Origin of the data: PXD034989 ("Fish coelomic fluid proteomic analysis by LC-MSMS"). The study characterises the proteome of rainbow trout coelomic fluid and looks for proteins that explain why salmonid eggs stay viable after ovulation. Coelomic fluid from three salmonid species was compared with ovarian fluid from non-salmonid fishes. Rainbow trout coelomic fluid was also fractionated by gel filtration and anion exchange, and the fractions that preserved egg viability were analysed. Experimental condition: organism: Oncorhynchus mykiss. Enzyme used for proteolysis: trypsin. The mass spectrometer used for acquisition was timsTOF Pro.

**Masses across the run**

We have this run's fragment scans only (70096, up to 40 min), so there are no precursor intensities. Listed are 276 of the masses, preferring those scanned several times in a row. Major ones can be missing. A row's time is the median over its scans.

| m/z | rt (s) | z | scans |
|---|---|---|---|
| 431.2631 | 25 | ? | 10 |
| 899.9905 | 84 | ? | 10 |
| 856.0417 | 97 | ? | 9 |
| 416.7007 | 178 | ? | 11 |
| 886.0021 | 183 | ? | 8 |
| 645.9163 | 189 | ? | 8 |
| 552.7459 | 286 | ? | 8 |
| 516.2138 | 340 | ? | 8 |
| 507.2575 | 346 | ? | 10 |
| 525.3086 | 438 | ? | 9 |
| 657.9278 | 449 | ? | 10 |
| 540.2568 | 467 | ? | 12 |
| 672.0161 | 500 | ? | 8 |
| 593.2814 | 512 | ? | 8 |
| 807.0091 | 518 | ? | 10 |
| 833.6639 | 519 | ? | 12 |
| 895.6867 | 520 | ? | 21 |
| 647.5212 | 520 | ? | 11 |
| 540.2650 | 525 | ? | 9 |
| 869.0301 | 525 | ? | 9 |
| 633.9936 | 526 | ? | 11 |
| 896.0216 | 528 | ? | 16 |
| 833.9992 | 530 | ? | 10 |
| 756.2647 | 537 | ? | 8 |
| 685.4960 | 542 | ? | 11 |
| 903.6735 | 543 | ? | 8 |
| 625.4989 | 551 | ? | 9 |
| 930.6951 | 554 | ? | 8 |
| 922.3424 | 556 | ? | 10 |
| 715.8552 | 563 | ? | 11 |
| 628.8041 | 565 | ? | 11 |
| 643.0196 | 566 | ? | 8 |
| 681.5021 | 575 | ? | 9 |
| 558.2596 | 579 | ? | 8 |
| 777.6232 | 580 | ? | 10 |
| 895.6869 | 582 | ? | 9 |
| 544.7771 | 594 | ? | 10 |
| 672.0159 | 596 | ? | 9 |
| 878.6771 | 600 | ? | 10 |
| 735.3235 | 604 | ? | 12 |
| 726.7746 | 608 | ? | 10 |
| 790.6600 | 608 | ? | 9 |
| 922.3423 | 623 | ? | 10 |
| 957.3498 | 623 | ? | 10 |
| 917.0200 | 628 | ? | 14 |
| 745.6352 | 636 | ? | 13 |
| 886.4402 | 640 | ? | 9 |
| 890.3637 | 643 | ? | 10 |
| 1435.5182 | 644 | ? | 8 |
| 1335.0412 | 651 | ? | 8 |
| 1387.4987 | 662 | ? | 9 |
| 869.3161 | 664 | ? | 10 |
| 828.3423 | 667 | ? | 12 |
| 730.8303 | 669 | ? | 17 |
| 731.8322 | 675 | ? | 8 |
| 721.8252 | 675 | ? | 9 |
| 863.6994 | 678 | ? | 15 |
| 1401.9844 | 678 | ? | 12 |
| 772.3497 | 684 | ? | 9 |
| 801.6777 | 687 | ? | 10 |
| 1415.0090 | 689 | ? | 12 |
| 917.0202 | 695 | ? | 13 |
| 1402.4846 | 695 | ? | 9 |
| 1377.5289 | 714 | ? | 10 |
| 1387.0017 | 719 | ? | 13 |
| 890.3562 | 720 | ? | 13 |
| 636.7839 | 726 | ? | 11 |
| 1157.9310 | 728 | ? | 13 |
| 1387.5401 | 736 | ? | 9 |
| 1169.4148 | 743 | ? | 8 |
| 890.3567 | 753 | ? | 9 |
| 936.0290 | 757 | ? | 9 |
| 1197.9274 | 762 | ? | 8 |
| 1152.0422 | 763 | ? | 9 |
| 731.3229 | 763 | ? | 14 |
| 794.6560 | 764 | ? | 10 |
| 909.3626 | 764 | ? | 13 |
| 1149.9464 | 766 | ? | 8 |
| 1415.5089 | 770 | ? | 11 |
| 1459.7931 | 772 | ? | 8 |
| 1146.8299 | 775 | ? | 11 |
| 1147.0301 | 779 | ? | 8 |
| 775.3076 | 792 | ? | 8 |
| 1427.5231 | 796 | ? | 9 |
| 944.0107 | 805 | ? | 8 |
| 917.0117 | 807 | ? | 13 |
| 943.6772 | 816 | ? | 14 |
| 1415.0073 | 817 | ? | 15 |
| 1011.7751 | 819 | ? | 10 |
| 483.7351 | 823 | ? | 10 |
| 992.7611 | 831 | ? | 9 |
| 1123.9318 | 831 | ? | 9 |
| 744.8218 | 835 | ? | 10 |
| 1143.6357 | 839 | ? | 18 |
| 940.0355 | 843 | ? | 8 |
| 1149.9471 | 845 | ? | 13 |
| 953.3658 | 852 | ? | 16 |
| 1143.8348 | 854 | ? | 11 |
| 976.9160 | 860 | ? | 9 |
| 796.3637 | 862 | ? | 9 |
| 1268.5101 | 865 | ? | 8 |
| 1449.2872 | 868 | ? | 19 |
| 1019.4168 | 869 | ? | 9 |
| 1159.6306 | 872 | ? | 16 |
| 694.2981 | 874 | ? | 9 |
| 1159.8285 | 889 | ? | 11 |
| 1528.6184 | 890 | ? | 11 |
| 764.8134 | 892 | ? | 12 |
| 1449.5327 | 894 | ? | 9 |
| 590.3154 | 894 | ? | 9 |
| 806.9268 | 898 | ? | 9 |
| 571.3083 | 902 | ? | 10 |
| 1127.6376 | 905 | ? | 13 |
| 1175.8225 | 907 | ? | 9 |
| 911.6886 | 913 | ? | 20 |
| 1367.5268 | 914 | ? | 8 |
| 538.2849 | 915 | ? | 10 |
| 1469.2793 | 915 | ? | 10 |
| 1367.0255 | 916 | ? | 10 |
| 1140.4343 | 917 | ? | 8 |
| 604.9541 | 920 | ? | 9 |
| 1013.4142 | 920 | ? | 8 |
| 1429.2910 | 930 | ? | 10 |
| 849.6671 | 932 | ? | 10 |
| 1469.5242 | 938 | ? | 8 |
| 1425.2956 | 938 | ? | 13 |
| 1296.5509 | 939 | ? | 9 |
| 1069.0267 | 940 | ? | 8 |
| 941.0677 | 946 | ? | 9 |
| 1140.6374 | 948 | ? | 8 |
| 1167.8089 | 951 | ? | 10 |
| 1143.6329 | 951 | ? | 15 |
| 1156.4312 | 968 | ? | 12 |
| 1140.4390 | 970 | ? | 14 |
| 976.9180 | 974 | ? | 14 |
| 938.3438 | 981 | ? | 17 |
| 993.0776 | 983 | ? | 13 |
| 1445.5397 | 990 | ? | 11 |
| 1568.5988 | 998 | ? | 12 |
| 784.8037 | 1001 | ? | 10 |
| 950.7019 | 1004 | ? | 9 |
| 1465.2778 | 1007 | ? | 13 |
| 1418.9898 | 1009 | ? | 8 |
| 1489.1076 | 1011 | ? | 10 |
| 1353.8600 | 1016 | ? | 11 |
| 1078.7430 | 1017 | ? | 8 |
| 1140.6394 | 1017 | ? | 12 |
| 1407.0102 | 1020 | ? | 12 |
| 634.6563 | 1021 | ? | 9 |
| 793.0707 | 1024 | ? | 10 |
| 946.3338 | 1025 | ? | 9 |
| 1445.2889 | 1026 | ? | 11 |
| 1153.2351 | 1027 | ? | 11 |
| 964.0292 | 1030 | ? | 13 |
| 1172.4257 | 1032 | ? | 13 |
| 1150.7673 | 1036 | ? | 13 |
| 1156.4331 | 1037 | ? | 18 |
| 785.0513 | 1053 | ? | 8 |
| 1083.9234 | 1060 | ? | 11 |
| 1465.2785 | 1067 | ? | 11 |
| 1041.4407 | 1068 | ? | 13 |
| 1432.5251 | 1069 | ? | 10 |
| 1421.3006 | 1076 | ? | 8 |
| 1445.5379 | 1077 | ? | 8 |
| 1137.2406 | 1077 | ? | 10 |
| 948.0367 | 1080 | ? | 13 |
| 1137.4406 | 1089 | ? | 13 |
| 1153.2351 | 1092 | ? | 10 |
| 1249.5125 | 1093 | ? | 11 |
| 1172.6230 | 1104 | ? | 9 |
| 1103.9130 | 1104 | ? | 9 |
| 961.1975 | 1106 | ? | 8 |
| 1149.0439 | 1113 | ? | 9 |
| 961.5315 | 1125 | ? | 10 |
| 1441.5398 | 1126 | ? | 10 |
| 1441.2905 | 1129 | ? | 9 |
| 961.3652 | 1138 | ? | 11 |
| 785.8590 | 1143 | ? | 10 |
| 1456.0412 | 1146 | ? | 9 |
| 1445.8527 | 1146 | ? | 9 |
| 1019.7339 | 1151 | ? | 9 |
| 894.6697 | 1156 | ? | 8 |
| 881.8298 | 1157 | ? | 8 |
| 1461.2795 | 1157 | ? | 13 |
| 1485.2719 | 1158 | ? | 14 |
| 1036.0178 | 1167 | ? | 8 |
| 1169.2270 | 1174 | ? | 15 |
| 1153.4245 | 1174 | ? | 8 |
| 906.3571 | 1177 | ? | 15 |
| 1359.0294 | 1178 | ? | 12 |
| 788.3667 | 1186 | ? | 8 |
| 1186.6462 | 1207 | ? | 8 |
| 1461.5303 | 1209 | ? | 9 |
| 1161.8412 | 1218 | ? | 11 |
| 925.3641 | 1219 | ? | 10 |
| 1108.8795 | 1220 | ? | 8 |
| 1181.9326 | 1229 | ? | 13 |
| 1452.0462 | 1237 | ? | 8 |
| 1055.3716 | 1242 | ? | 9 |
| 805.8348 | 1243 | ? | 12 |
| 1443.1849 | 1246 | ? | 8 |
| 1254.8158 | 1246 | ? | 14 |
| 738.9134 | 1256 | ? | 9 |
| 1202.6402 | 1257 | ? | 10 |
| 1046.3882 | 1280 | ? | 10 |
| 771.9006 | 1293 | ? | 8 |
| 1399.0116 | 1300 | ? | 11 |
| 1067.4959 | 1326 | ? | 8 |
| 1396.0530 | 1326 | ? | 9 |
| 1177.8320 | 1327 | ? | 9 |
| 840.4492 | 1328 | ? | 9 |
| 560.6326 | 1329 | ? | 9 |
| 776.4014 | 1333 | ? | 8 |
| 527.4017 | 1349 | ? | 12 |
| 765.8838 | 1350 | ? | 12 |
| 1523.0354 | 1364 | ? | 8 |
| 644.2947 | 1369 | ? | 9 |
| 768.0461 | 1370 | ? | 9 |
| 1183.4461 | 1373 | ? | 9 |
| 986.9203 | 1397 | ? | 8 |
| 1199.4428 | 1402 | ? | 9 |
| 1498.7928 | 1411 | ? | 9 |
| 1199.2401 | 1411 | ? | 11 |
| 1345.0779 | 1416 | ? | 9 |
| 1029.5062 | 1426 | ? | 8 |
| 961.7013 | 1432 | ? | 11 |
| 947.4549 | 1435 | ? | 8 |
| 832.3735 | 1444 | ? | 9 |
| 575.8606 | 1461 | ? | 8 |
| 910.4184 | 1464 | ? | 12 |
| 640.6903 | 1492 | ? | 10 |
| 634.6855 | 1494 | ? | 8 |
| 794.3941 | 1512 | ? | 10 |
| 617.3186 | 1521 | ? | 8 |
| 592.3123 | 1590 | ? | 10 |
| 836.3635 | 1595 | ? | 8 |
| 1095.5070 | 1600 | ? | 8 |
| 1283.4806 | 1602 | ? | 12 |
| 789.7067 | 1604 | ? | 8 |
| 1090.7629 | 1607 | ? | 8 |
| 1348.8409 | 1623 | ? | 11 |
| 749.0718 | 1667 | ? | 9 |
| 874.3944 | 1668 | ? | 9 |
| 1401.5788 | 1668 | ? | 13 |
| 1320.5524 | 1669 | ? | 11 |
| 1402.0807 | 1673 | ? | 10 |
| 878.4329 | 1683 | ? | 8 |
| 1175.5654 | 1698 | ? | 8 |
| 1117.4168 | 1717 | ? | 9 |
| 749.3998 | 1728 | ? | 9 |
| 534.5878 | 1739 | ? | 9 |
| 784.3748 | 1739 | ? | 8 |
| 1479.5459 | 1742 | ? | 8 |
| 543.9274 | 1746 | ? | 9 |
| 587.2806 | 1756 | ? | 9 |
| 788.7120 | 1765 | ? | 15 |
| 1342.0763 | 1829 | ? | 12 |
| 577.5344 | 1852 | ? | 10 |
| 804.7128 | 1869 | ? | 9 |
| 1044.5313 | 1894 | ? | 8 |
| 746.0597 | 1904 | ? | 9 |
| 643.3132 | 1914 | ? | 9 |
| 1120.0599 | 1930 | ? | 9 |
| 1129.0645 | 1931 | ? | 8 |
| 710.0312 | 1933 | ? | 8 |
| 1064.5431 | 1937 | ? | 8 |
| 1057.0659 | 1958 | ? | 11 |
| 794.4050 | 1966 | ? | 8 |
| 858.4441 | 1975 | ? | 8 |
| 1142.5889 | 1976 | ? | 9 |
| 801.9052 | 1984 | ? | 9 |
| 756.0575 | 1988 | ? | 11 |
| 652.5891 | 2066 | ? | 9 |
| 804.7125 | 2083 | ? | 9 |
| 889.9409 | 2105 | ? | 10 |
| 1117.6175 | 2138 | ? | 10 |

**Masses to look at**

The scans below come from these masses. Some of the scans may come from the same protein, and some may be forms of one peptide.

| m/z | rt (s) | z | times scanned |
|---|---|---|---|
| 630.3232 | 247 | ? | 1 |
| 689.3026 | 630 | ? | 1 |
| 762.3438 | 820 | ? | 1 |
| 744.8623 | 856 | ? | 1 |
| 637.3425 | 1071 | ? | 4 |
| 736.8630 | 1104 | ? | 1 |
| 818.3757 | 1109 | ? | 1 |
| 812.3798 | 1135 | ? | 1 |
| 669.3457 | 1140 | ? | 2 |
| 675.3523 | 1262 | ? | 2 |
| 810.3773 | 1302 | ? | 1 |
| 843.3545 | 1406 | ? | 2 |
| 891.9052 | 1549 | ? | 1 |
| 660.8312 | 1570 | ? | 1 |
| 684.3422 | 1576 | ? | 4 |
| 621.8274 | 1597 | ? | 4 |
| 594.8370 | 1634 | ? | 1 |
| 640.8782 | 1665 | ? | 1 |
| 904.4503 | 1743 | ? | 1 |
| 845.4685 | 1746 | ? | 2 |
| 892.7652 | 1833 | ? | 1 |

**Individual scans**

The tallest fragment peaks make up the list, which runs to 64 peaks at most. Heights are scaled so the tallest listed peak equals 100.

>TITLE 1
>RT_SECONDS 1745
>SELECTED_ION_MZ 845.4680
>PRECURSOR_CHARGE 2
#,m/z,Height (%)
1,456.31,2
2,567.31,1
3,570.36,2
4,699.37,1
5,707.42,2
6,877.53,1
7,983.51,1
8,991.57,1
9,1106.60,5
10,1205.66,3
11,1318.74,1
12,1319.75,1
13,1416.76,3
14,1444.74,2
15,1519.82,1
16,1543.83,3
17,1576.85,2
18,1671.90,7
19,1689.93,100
Fragment matches: 456.31 y4 | 570.36 y5 +N | 707.42 y6 +H | 877.53 y8 +GI | 991.57 y9 +N | 1106.60 y10 +D | 1205.66 y11 +V | 1318.74 y12 +L | 1519.82 y14 +NS | 1576.85 y15 +G | 699.37 b7 | 983.51 b10 +NGI | 1444.74 b14 | 1543.83 b15 +V | 567.31 b6-NH3 | 1416.76 a14 | 1689.93 prec | 1319.75 y12 iso1
Proposed peptides: {"IGNSLVDNGIHNPLVK": "99%"}
Protein: Si:ch211-215k15.4 (LOC110514368, A0A8C7VCQ3, Oncorhynchus mykiss)

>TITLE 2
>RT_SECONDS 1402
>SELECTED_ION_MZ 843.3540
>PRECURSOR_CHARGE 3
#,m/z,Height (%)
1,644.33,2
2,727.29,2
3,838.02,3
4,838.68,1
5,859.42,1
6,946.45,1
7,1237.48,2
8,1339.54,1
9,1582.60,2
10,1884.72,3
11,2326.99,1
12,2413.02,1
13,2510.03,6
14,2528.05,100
Fragment matches: 644.33 y4 | 859.42 y6 +TN | 946.45 y7 +S | 2413.02 y20 | 1237.48 b11 | 727.29 b13^2 +TD | 1582.60 b14 +E | 1884.72 b17 +STN | 2528.05 prec
Proposed peptides: {"DSHFHHGSC[Carbamidomethyl]TATDESTNPWWR": "90%"}
Protein: Si:ch211-215k15.4 (LOC110514368, A0A8C7VCQ3, Oncorhynchus mykiss)

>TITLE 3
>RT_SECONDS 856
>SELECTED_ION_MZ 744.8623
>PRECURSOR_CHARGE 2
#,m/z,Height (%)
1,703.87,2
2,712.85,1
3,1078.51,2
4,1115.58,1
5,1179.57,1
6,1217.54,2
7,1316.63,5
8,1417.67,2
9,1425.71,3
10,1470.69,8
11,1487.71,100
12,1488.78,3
Fragment matches: 1078.51 y9 | 1179.57 y10 +T | 1316.63 y11 +H | 1417.67 y12 +T | 1115.58 y10-CH4SO
Proposed peptides: {"ATHTAEDTVQM[Oxidation]IR": "90%"}
Protein: Apolipoprotein A-IV (LOC110510198, A0A8C7M2P1, Oncorhynchus mykiss)

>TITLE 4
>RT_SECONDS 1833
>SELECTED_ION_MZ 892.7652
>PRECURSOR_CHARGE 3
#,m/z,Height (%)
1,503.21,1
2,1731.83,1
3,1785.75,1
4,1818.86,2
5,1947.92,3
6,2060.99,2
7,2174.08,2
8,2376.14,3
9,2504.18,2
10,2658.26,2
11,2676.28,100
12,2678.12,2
Fragment matches: 1731.83 y16 | 1818.86 y17 +S | 1947.92 y18 +E | 2060.99 y19 +I | 2174.08 y20 +L | 2376.14 y22 +SD | 2504.18 y23 +Q | 503.21 b5 | 2676.28 prec
Proposed peptides: {"ATQSDLIESPWHGLSHASNAIDGNR": "90%"}
Protein: Si:ch211-215k15.4 (LOC110514368, A0A8C7VCQ3, Oncorhynchus mykiss)

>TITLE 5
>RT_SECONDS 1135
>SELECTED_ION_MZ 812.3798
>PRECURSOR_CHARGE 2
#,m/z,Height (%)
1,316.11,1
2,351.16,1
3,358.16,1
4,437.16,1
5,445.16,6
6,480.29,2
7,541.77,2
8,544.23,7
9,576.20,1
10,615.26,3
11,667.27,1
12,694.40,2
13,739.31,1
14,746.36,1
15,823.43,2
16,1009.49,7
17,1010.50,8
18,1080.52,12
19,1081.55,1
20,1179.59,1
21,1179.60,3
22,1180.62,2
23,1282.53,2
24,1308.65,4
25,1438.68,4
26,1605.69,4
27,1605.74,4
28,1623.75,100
Fragment matches: 480.29 y4 | 694.40 y6 +VD | 823.43 y7 +E | 1009.49 y9 +GE | 1080.52 y10 +A | 1179.60 y11 +V | 1308.65 y12 +E | 316.11 b3 +DAE | 445.16 b4 +E | 544.23 b5 +V | 615.26 b6 +A | 746.36 y14-NH3^2 | 1623.75 prec | 358.16 internal EEV | 1010.50 y9 iso1
Proposed peptides: {"DAEEVAGEEVDHPVK": "99%"}
Protein: Prothymosin alpha (GSONMT00048370001, A0A060XKX9, Oncorhynchus mykiss)

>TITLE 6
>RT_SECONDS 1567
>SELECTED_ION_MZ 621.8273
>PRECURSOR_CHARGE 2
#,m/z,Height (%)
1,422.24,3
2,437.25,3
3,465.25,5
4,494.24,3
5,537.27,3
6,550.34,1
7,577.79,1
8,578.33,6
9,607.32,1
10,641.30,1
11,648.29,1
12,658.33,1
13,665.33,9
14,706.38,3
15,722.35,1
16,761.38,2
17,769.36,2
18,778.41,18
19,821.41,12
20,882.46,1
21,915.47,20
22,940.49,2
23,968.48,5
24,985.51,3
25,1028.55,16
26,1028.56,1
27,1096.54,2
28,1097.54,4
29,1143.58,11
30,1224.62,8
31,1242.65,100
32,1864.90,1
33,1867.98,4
Fragment matches: 422.24 y3 +FQK | 537.27 y4 +D | 665.33 y5 +Q | 778.41 y6 +L | 915.47 y7 +H | 1028.55 y8 +L | 1143.58 y9 +D | 465.25 b4 | 578.33 b5 +L | 706.38 b6 +Q | 821.41 b7 +D | 968.48 b8 +F | 1096.54 b9 +Q | 761.38 y6-NH3 | 437.25 a4 | 940.49 a8 | 1242.65 prec | 494.24 internal HLQD
Proposed peptides: {"VDLHLQDFQK": "99%"}
Protein: Apolipoprotein A-IV (LOC110510198, A0A8C7M2P1, Oncorhynchus mykiss)

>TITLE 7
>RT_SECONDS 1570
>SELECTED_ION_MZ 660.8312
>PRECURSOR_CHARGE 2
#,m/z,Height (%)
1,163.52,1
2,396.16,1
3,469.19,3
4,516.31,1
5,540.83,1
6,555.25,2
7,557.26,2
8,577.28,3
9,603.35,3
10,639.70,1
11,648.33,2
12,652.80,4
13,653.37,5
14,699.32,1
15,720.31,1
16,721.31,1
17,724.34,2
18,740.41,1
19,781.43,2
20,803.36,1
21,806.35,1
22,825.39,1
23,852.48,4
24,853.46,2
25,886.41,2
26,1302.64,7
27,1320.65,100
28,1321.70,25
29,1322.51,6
Fragment matches: 516.31 y4 | 653.37 y5 +H | 781.43 y6 +Q | 469.19 b4 | 1320.65 prec
Proposed peptides: {"[Gln->pyro-Glu]-QDLEAQHVLER": "90%"}
Protein: Rho-GAP domain-containing protein (A0A8C7QZT7, Oncorhynchus mykiss)

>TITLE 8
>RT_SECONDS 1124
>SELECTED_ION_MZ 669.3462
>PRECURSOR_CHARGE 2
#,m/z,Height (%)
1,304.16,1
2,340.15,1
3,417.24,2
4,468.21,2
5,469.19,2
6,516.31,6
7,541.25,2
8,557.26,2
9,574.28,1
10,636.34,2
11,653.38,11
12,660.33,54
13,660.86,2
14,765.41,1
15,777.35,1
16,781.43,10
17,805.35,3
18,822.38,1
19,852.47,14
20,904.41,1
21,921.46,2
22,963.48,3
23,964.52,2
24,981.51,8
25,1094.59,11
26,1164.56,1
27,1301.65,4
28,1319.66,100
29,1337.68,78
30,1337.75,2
Relative to scan 7, this peptide measures about 17.03 Da heavier. Shared peaks include that scan's y4, y5 and y6.
Fragment matches: 304.16 y2 +ER | 417.24 y3 +L | 516.31 y4 +V | 653.38 y5 +H | 781.43 y6 +Q | 852.47 y7 +A | 981.51 y8 +E | 1094.59 y9 +L | 557.26 b5 | 822.38 b7 +QH | 921.46 b8 +V | 636.34 y5-NH3 | 340.15 b3-NH3 | 468.21 b4-H2O | 469.19 b4-NH3 | 805.35 b7-NH3 | 904.41 b8-NH3 | 660.33 prec-H2O^2 | 1337.68 prec
Proposed peptides: {"QDLEAQHVLER": "99%"}
Protein: Rho-GAP domain-containing protein (A0A8C7QZT7, Oncorhynchus mykiss)

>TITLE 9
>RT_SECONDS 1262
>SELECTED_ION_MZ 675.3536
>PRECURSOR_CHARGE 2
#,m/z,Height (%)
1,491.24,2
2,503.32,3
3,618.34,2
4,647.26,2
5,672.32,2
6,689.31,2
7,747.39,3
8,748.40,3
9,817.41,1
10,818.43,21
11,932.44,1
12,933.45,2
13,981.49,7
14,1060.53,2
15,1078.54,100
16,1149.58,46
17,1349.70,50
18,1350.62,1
Fragment matches: 503.32 y4 | 618.34 y5 +D | 747.39 y6 +E | 818.43 y7 +A | 981.49 y8 +Y | 1078.54 y9 +P | 1149.58 y10 +A | 1060.53 y9-H2O | 1349.70 prec | 689.31 internal PYAEDL
Proposed peptides: {"SLAPYAEDLKDK": "99%"}
Protein: Apolipoprotein A-IV (LOC110510198, A0A8C7M2P1, Oncorhynchus mykiss)

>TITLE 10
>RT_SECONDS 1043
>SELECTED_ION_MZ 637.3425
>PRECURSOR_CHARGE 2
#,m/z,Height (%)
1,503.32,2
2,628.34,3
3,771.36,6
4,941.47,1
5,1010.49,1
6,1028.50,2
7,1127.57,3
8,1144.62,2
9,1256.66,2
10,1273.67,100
Fragment matches: 503.32 y5 | 771.36 b6 | 941.47 b8 +LG | 1028.50 b9 +S | 1127.57 b10 +V | 1010.49 b9-H2O | 628.34 prec-H2O^2 | 1273.67 prec
Proposed peptides: {"ERLEQDLGSVK": "99%"}
Protein: Apolipoprotein A-IV (LOC110510198, A0A8C7M2P1, Oncorhynchus mykiss)

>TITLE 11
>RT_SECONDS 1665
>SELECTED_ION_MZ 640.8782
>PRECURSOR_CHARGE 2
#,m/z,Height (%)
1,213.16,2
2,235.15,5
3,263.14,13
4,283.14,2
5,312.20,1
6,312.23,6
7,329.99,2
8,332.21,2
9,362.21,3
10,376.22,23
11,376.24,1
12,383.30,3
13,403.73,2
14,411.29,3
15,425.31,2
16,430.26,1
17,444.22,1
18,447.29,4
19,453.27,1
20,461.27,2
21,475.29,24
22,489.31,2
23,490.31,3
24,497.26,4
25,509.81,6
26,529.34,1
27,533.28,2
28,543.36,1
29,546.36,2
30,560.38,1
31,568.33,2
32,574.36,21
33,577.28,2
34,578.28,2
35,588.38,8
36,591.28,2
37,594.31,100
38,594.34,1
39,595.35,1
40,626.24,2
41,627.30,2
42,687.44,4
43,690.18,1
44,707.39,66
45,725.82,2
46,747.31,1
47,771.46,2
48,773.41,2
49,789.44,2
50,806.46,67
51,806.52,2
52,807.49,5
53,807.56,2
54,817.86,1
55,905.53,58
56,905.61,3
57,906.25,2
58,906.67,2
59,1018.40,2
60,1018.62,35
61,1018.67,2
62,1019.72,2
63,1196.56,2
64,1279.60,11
Fragment matches: 497.26 y4 | 594.31 y5 +P | 707.39 y6 +L | 806.46 y7 +V | 403.73 y7^2 | 905.53 y8 +V | 453.27 y8^2 | 1018.62 y9 +I | 509.81 y9^2 | 263.14 b2 +YV | 376.22 b3 +I | 475.29 b4 +V | 574.36 b5 +V | 687.44 b6 +L | 577.28 y5-NH3 | 789.44 y7-NH3 | 235.15 a2 | 546.36 a5 | 411.29 internal VIVV
Proposed peptides: {"YVIVVLPGQHR": "99%"}
Protein: Si:ch211-215k15.4 (LOC110514368, A0A8C7VCQ3, Oncorhynchus mykiss)

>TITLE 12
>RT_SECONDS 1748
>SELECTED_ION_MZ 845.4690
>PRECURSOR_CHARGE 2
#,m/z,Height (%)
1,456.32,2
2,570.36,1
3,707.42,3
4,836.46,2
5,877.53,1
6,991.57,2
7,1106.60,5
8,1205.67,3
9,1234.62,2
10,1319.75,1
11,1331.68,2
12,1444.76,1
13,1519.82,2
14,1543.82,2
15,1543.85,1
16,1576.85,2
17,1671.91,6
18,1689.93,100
Same precursor as scan 1 and at about the same time. Shared peaks include that scan's y5, y6, y8, y9, y10, y11, y14 and y15.
Fragment matches: 456.32 y4 | 570.36 y5 +N | 707.42 y6 +H | 877.53 y8 +GI | 991.57 y9 +N | 1106.60 y10 +D | 1205.67 y11 +V | 1519.82 y14 +NSL | 1576.85 y15 +G | 1234.62 b12 | 1331.68 b13 +P | 1444.76 b14 +L | 1543.82 b15 +V | 836.46 prec-H2O^2 | 1689.93 prec
Proposed peptides: {"IGNSLVDNGIHNPLVK": "99%"}
Protein: Si:ch211-215k15.4 (LOC110514368, A0A8C7VCQ3, Oncorhynchus mykiss)

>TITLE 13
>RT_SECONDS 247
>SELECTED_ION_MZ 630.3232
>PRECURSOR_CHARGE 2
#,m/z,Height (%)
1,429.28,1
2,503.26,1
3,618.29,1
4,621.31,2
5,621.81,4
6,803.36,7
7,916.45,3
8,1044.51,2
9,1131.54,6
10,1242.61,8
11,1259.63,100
Fragment matches: 503.26 y4 | 618.29 y5 +D | 803.36 y7 +GQ | 916.45 y8 +L | 1044.51 y9 +Q | 1131.54 y10 +S | 621.31 prec-H2O^2 | 621.81 prec-NH3^2 | 1259.63 prec
Proposed peptides: {"KSQLGQDVNDR": "99%"}
Protein: Apolipoprotein A-IV (LOC110510198, A0A8C7M2P1, Oncorhynchus mykiss)

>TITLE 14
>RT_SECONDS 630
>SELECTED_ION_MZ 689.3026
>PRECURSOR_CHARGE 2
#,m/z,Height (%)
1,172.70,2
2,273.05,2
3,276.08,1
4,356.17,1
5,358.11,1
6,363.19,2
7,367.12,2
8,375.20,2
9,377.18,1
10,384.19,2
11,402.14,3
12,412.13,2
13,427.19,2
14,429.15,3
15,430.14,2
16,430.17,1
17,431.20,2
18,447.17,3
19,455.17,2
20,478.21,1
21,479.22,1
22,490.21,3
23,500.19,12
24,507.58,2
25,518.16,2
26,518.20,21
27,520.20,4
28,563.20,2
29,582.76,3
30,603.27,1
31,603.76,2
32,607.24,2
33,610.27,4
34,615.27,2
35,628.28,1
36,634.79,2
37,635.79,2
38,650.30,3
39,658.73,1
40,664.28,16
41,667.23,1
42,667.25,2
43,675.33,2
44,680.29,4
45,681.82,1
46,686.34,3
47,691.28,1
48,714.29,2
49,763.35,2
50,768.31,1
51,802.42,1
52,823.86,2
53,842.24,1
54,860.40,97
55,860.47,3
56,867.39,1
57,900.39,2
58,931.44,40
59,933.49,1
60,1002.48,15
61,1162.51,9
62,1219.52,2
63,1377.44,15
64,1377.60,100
Fragment matches: 363.19 y3 +ESK | 478.21 y4 +D | 664.28 y6 +GE | 763.35 y7 +V | 860.40 y8 +P | 931.44 y9 +A | 1002.48 y10 +A | 1162.51 y11 +C[Carbamidomethyl] | 1219.52 y12 +G | 610.27 y12^2 | 447.17 b5 | 518.20 b6 +A | 900.39 b10 | 358.11 b4-H2O | 429.15 b5-H2O | 500.19 b6-H2O | 490.21 a6 | 680.29 prec-H2O^2 | 1377.60 prec
Proposed peptides: {"TGGC[Carbamidomethyl]AAPVGEDESK": "99%"}
Protein: Ig-like domain-containing protein (A0A8K9UWF3, Oncorhynchus mykiss)

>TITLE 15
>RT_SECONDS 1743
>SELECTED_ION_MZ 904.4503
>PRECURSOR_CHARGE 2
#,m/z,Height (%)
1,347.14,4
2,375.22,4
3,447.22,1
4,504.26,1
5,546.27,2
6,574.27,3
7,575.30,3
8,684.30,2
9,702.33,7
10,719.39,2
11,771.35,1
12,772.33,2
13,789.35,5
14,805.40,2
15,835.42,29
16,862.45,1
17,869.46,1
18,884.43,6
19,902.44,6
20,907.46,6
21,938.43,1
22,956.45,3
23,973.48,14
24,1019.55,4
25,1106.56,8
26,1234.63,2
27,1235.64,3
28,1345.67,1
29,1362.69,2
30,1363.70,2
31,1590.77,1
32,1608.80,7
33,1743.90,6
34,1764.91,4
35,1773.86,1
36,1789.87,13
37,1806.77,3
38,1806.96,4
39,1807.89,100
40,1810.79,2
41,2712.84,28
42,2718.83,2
Fragment matches: 375.22 y3 +DLK | 504.26 y4 +E | 575.30 y5 +A | 835.42 y7 +PY | 1019.55 y9 +LA | 1106.56 y10 +S | 1234.63 y11 +Q | 1362.69 y12 +Q | 1608.80 y14 +M[Oxidation]V | 347.14 b3 +AQM[Oxidation] | 574.27 b5 +VQ | 702.33 b6 +Q | 789.35 b7 +S | 902.44 b8 +L | 973.48 b9 +A | 1345.67 y12-NH3 | 1590.77 y14-H2O | 771.35 b7-H2O | 772.33 b7-NH3 | 884.43 b8-H2O | 956.45 b9-NH3 | 546.27 a5 | 1807.89 prec | 1235.64 y11 iso1 | 1363.70 y12 iso1
Proposed peptides: {"AQM[Oxidation]VQQSLAPYAEDLK": "99%"}
Protein: Apolipoprotein A-IV (LOC110510198, A0A8C7M2P1, Oncorhynchus mykiss)

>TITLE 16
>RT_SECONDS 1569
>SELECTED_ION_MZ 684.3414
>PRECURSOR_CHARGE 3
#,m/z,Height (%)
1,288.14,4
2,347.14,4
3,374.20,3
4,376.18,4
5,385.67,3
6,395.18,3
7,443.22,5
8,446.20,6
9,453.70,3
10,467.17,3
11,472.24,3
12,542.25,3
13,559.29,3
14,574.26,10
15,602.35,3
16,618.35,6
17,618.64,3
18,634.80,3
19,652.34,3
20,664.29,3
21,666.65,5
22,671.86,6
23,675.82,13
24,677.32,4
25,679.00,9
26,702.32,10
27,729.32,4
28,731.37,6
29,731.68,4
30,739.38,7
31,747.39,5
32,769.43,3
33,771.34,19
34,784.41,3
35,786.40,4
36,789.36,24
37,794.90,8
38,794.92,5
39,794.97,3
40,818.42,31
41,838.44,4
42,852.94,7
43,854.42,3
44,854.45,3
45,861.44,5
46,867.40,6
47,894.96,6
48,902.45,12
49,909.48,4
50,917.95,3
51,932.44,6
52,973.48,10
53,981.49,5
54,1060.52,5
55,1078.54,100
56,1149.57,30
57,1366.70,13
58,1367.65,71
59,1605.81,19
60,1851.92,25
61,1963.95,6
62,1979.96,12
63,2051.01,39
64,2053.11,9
Relative to scan 15, this peptide measures about 243.12 Da heavier. Recurring here: scan 15's b3, b5, b6, b7, b8 and b9. Moved by the same mass: that scan's y3 to 618.35 (y5 here), y4 to 747.39 (y6 here), y5 to 818.42 (y7 here), y7 to 1078.54 (y9 here), y12 to 1605.81 (y14 here).
Fragment matches: 618.35 y5 | 747.39 y6 +E | 374.20 y6^2 | 818.42 y7 +A | 981.49 y8 +Y | 1078.54 y9 +P | 1149.57 y10 +A | 739.38 y13^2 +QSL | 1605.81 y14 +Q | 852.94 y15^2 +V | 1851.92 y16 +M[Oxidation] | 1979.96 y17 +Q | 347.14 b3 +AQM[Oxidation] | 446.20 b4 +V | 574.26 b5 +Q | 702.32 b6 +Q | 789.36 b7 +S | 902.45 b8 +L | 973.48 b9 +A | 1060.52 y9-H2O | 794.90 y14-NH3^2 | 917.95 y16-NH3^2 | 771.34 b7-H2O | 838.44 b8-CH4SO | 909.48 b9-CH4SO | 2051.01 prec | 472.24 internal DLKD
Proposed peptides: {"AQM[Oxidation]VQQSLAPYAEDLKDK": "99%"}
Protein: Apolipoprotein A-IV (LOC110510198, A0A8C7M2P1, Oncorhynchus mykiss)

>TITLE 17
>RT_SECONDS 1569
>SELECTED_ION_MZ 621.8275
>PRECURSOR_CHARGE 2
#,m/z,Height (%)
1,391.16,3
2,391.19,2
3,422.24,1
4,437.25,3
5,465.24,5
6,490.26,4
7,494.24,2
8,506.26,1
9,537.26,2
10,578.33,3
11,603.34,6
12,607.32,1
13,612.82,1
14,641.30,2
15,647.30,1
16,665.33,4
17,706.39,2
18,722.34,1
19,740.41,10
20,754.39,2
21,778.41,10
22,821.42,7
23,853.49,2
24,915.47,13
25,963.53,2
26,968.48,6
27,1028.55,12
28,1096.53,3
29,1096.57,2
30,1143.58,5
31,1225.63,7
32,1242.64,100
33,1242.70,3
Same precursor as scan 6 and at about the same time. Shared peaks include scan 6's b9, y3, y4, y5, y6, y7, y8 and y9.
Fragment matches: 422.24 y3 +FQK | 537.26 y4 +D | 665.33 y5 +Q | 778.41 y6 +L | 915.47 y7 +H | 1028.55 y8 +L | 1143.58 y9 +D | 465.24 b4 | 578.33 b5 +L | 706.39 b6 +Q | 821.42 b7 +D | 968.48 b8 +F | 1096.53 b9 +Q | 506.26 y8-NH3^2 | 437.25 a4 | 612.82 prec-H2O^2 | 1242.64 prec | 494.24 internal HLQD
Proposed peptides: {"VDLHLQDFQK": "99%"}
Protein: Apolipoprotein A-IV (LOC110510198, A0A8C7M2P1, Oncorhynchus mykiss)
Probable second peptide in the scan: FDQLHIVSER, 2+, precursor 622.33. Ions: 391.16 b3 | 391.19 y3 | 490.26 y4 | 603.34 y5 | 641.30 b5 | 740.41 y6 | 754.39 b6 | 853.49 y7 | 1096.57 y9

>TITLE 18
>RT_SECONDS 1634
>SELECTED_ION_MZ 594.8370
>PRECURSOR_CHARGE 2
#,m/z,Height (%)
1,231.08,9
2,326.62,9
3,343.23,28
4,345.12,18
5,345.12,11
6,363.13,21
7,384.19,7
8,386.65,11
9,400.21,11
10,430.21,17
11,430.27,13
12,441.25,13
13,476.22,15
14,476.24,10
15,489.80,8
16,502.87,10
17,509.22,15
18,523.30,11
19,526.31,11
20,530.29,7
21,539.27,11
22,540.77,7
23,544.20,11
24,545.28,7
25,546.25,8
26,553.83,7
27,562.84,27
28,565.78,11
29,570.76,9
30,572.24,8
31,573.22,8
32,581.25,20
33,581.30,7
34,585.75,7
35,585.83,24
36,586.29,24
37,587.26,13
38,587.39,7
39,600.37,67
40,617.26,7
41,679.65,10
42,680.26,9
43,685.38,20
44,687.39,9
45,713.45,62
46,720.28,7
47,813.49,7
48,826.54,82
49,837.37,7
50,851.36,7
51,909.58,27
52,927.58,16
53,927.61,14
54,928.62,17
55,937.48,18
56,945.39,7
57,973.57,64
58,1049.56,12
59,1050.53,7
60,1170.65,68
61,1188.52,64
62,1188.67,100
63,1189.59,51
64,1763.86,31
Fragment matches: 343.23 y3 +PVK | 430.27 y4 +S | 600.37 y6 +LG | 713.45 y7 +L | 826.54 y8 +I | 927.58 y9 +T | 363.13 b3 +M[Oxidation]NT | 476.22 b4 +I | 909.58 y9-H2O | 345.12 b3-H2O | 562.84 prec-CH4SO^2 | 585.83 prec-H2O^2 | 1188.67 prec
Proposed peptides: {"M[Oxidation]NTILLGSPVK": "99%"}
Protein: Protein LEG1 homolog (leg1, Q5QT17, Oncorhynchus mykiss)

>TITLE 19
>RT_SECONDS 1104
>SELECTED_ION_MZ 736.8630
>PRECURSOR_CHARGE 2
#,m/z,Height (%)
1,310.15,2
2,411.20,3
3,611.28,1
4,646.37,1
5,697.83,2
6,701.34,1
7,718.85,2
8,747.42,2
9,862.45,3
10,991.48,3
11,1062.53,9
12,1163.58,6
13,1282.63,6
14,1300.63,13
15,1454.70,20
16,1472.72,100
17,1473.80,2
Compared with scan 3, the neutral mass is about 16.00 Da lighter. Shifted by that mass: scan 3's y9 to 1062.53, y10 to 1163.58, y11 to 1300.63.
Fragment matches: 646.37 y5 | 747.42 y6 +T | 862.45 y7 +D | 991.48 y8 +E | 1062.53 y9 +A | 1163.58 y10 +T | 1300.63 y11 +H | 701.34 y12^2 +T | 310.15 b3 +ATH | 411.20 b4 +T | 611.28 b6 +AE | 1282.63 y11-H2O | 1472.72 prec
Proposed peptides: {"ATHTAEDTVQMIR": "99%"}
Protein: Apolipoprotein A-IV (LOC110510198, A0A8C7M2P1, Oncorhynchus mykiss)

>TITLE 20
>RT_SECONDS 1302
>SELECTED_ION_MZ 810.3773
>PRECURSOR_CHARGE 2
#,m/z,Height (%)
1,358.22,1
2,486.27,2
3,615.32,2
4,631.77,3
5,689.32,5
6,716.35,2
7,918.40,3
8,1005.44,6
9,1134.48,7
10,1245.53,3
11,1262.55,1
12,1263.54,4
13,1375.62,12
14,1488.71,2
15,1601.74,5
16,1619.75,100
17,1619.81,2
Fragment matches: 716.35 y5 | 918.40 y7 +SD | 1005.44 y8 +S | 1134.48 y9 +E | 1262.55 y10 +Q | 631.77 y10^2 | 1375.62 y11 +L | 1488.71 y12 +I | 358.22 b3 +MIL | 486.27 b4 +Q | 615.32 b5 +E | 1619.75 prec
Proposed peptides: {"MILQESSDQEFHR": "99%"}
Protein: Macroglobulin domain-containing protein (GSONMT00031648001, A0A060WW01, Oncorhynchus mykiss)

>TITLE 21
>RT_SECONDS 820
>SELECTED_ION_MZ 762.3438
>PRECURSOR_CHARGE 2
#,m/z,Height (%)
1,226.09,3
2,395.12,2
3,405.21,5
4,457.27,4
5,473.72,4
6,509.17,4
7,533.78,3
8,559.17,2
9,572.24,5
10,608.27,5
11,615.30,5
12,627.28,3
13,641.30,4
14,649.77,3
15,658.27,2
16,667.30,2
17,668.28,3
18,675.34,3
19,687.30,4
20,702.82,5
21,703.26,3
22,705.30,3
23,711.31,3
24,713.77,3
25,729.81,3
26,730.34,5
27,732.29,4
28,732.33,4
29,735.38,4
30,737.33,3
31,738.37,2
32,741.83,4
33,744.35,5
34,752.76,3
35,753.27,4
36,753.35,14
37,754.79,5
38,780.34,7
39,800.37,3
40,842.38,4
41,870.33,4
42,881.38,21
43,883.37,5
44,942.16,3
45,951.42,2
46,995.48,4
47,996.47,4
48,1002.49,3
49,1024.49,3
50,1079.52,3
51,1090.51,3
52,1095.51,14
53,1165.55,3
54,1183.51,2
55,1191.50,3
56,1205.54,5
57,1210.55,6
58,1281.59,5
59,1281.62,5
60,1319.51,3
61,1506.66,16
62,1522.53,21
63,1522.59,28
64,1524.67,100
Fragment matches: 405.21 y3 +TER | 780.34 y6 +NTC[Carbamidomethyl] | 881.38 y7 +T | 1095.51 y9 +TL | 1210.55 y10 +D | 1281.59 y11 +A | 641.30 y11^2 | 744.35 b7 | 753.35 prec-H2O^2
Proposed peptides: {"NQADTLTNTC[Carbamidomethyl]TER": "99%"}
Protein: Rho-GAP domain-containing protein (A0A8C7QZT7, Oncorhynchus mykiss)

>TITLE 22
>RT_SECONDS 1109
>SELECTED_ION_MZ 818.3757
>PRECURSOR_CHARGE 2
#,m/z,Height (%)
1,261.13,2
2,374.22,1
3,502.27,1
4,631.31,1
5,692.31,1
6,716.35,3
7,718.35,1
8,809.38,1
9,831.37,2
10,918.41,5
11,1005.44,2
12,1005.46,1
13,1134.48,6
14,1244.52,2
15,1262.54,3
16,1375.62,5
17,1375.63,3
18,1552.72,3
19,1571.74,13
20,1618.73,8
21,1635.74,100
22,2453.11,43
Against scan 20, this peptide measures about 16.00 Da heavier. Recurring here: that scan's y5, y7, y8, y9, y10 and y11. Shifted by that mass: scan 20's b4 to 502.27, b5 to 631.31.
Fragment matches: 716.35 y5 | 831.37 y6 +D | 918.41 y7 +S | 1005.44 y8 +S | 1134.48 y9 +E | 1262.54 y10 +Q | 1375.63 y11 +L | 261.13 b2 +M[Oxidation]I | 502.27 b4 +LQ | 631.31 b5 +E | 718.35 b6 +S | 1244.52 y10-H2O | 1635.74 prec
Proposed peptides: {"M[Oxidation]ILQESSDQEFHR": "99%"}
Protein: Macroglobulin domain-containing protein (GSONMT00031648001, A0A060WW01, Oncorhynchus mykiss)

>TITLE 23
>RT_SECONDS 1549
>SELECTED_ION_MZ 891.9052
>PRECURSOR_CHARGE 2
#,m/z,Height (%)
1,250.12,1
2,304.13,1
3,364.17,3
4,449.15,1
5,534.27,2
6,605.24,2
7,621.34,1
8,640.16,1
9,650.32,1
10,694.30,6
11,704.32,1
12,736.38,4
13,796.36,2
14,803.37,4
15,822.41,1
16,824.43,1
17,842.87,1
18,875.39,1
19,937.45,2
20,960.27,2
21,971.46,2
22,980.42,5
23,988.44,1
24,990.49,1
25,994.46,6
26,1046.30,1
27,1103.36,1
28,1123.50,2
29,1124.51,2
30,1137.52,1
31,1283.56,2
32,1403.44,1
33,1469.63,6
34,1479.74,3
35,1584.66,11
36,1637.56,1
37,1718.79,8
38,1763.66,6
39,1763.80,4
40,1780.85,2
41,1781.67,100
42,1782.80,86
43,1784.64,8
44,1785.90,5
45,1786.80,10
Fragment matches: 364.17 y3 +C[Carbamidomethyl]GK | 534.27 y5 +GL | 694.30 y6 +C[Carbamidomethyl] | 980.42 y9 +GQT | 1283.56 y11 +M[Oxidation]R | 1469.63 y12 +W | 1584.66 y13 +D | 803.37 b6 | 1782.80 prec
Proposed peptides: {"VVDWM[Oxidation]RGQTC[Carbamidomethyl]GLC[Carbamidomethyl]GK": "90%"}
Protein: Vitellogenin-2-like (LOC116055327, A0A8D0B0Y1, Sander lucioperca)

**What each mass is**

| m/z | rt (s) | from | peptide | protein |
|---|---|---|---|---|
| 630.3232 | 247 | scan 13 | KSQLGQDVNDR | Apolipoprotein A-IV (A0A8C7M2P1) |
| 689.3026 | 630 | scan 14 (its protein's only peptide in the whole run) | TGGC[Carbamidomethyl]AAPVGEDESK | Ig-like domain-containing protein (A0A8K9UWF3) (rests on one peptide) |
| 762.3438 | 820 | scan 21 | NQADTLTNTC[Carbamidomethyl]TER | Rho-GAP domain-containing protein (A0A8C7QZT7) |
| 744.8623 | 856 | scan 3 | ATHTAEDTVQM[Oxidation]IR | Apolipoprotein A-IV (A0A8C7M2P1) |
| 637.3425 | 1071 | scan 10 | ERLEQDLGSVK | Apolipoprotein A-IV (A0A8C7M2P1) |
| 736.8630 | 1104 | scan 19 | ATHTAEDTVQMIR | Apolipoprotein A-IV (A0A8C7M2P1) |
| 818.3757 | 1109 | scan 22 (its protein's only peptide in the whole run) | M[Oxidation]ILQESSDQEFHR | Macroglobulin domain-containing protein (A0A060WW01) (rests on one peptide) |
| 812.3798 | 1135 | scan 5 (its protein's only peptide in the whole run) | DAEEVAGEEVDHPVK | Prothymosin alpha (A0A060XKX9) (rests on one peptide) |
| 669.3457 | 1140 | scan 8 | QDLEAQHVLER | Rho-GAP domain-containing protein (A0A8C7QZT7) |
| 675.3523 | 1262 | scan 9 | SLAPYAEDLKDK | Apolipoprotein A-IV (A0A8C7M2P1) |
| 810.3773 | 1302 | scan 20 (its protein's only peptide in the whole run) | MILQESSDQEFHR | Macroglobulin domain-containing protein (A0A060WW01) (rests on one peptide) |
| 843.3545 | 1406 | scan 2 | DSHFHHGSC[Carbamidomethyl]TATDESTNPWWR | Si:ch211-215k15.4 (A0A8C7VCQ3) |
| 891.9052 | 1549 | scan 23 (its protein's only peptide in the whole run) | VVDWM[Oxidation]RGQTC[Carbamidomethyl]GLC[Carbamidomethyl]GK | Vitellogenin-2-like (A0A8D0B0Y1) (rests on one peptide) |
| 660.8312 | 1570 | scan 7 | [Gln->pyro-Glu]-QDLEAQHVLER | Rho-GAP domain-containing protein (A0A8C7QZT7) |
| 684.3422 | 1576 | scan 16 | AQM[Oxidation]VQQSLAPYAEDLKDK | Apolipoprotein A-IV (A0A8C7M2P1) |
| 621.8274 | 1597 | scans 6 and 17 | VDLHLQDFQK | Apolipoprotein A-IV (A0A8C7M2P1) |
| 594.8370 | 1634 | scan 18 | M[Oxidation]NTILLGSPVK | leg1 |
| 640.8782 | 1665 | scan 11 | YVIVVLPGQHR | Si:ch211-215k15.4 (A0A8C7VCQ3) |
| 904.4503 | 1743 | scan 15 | AQM[Oxidation]VQQSLAPYAEDLK | Apolipoprotein A-IV (A0A8C7M2P1) |
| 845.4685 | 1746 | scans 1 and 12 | IGNSLVDNGIHNPLVK | Si:ch211-215k15.4 (A0A8C7VCQ3) |
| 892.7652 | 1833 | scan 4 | ATQSDLIESPWHGLSHASNAIDGNR | Si:ch211-215k15.4 (A0A8C7VCQ3) |

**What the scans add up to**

- Scans 1, 2, 4, 11 and 12: 4 peptides of Si:ch211-215k15.4 (LOC110514368, A0A8C7VCQ3, Oncorhynchus mykiss). These scans cover residues 59-104, 136-151 and 174-184 of its 351 residues.
- Scans 3, 6, 9, 10, 13, 15, 16, 17 and 19: 7 peptides of Apolipoprotein A-IV (LOC110510198, A0A8C7M2P1, Oncorhynchus mykiss). These scans cover residues 54-77, 116-126, 200-209 and 226-243 of its 266 residues.
- Scans 7, 8 and 21: 2 peptides of Rho-GAP domain-containing protein (A0A8C7QZT7, Oncorhynchus mykiss). These scans cover residues 683-695 and 1124-1134 of its 1383 residues.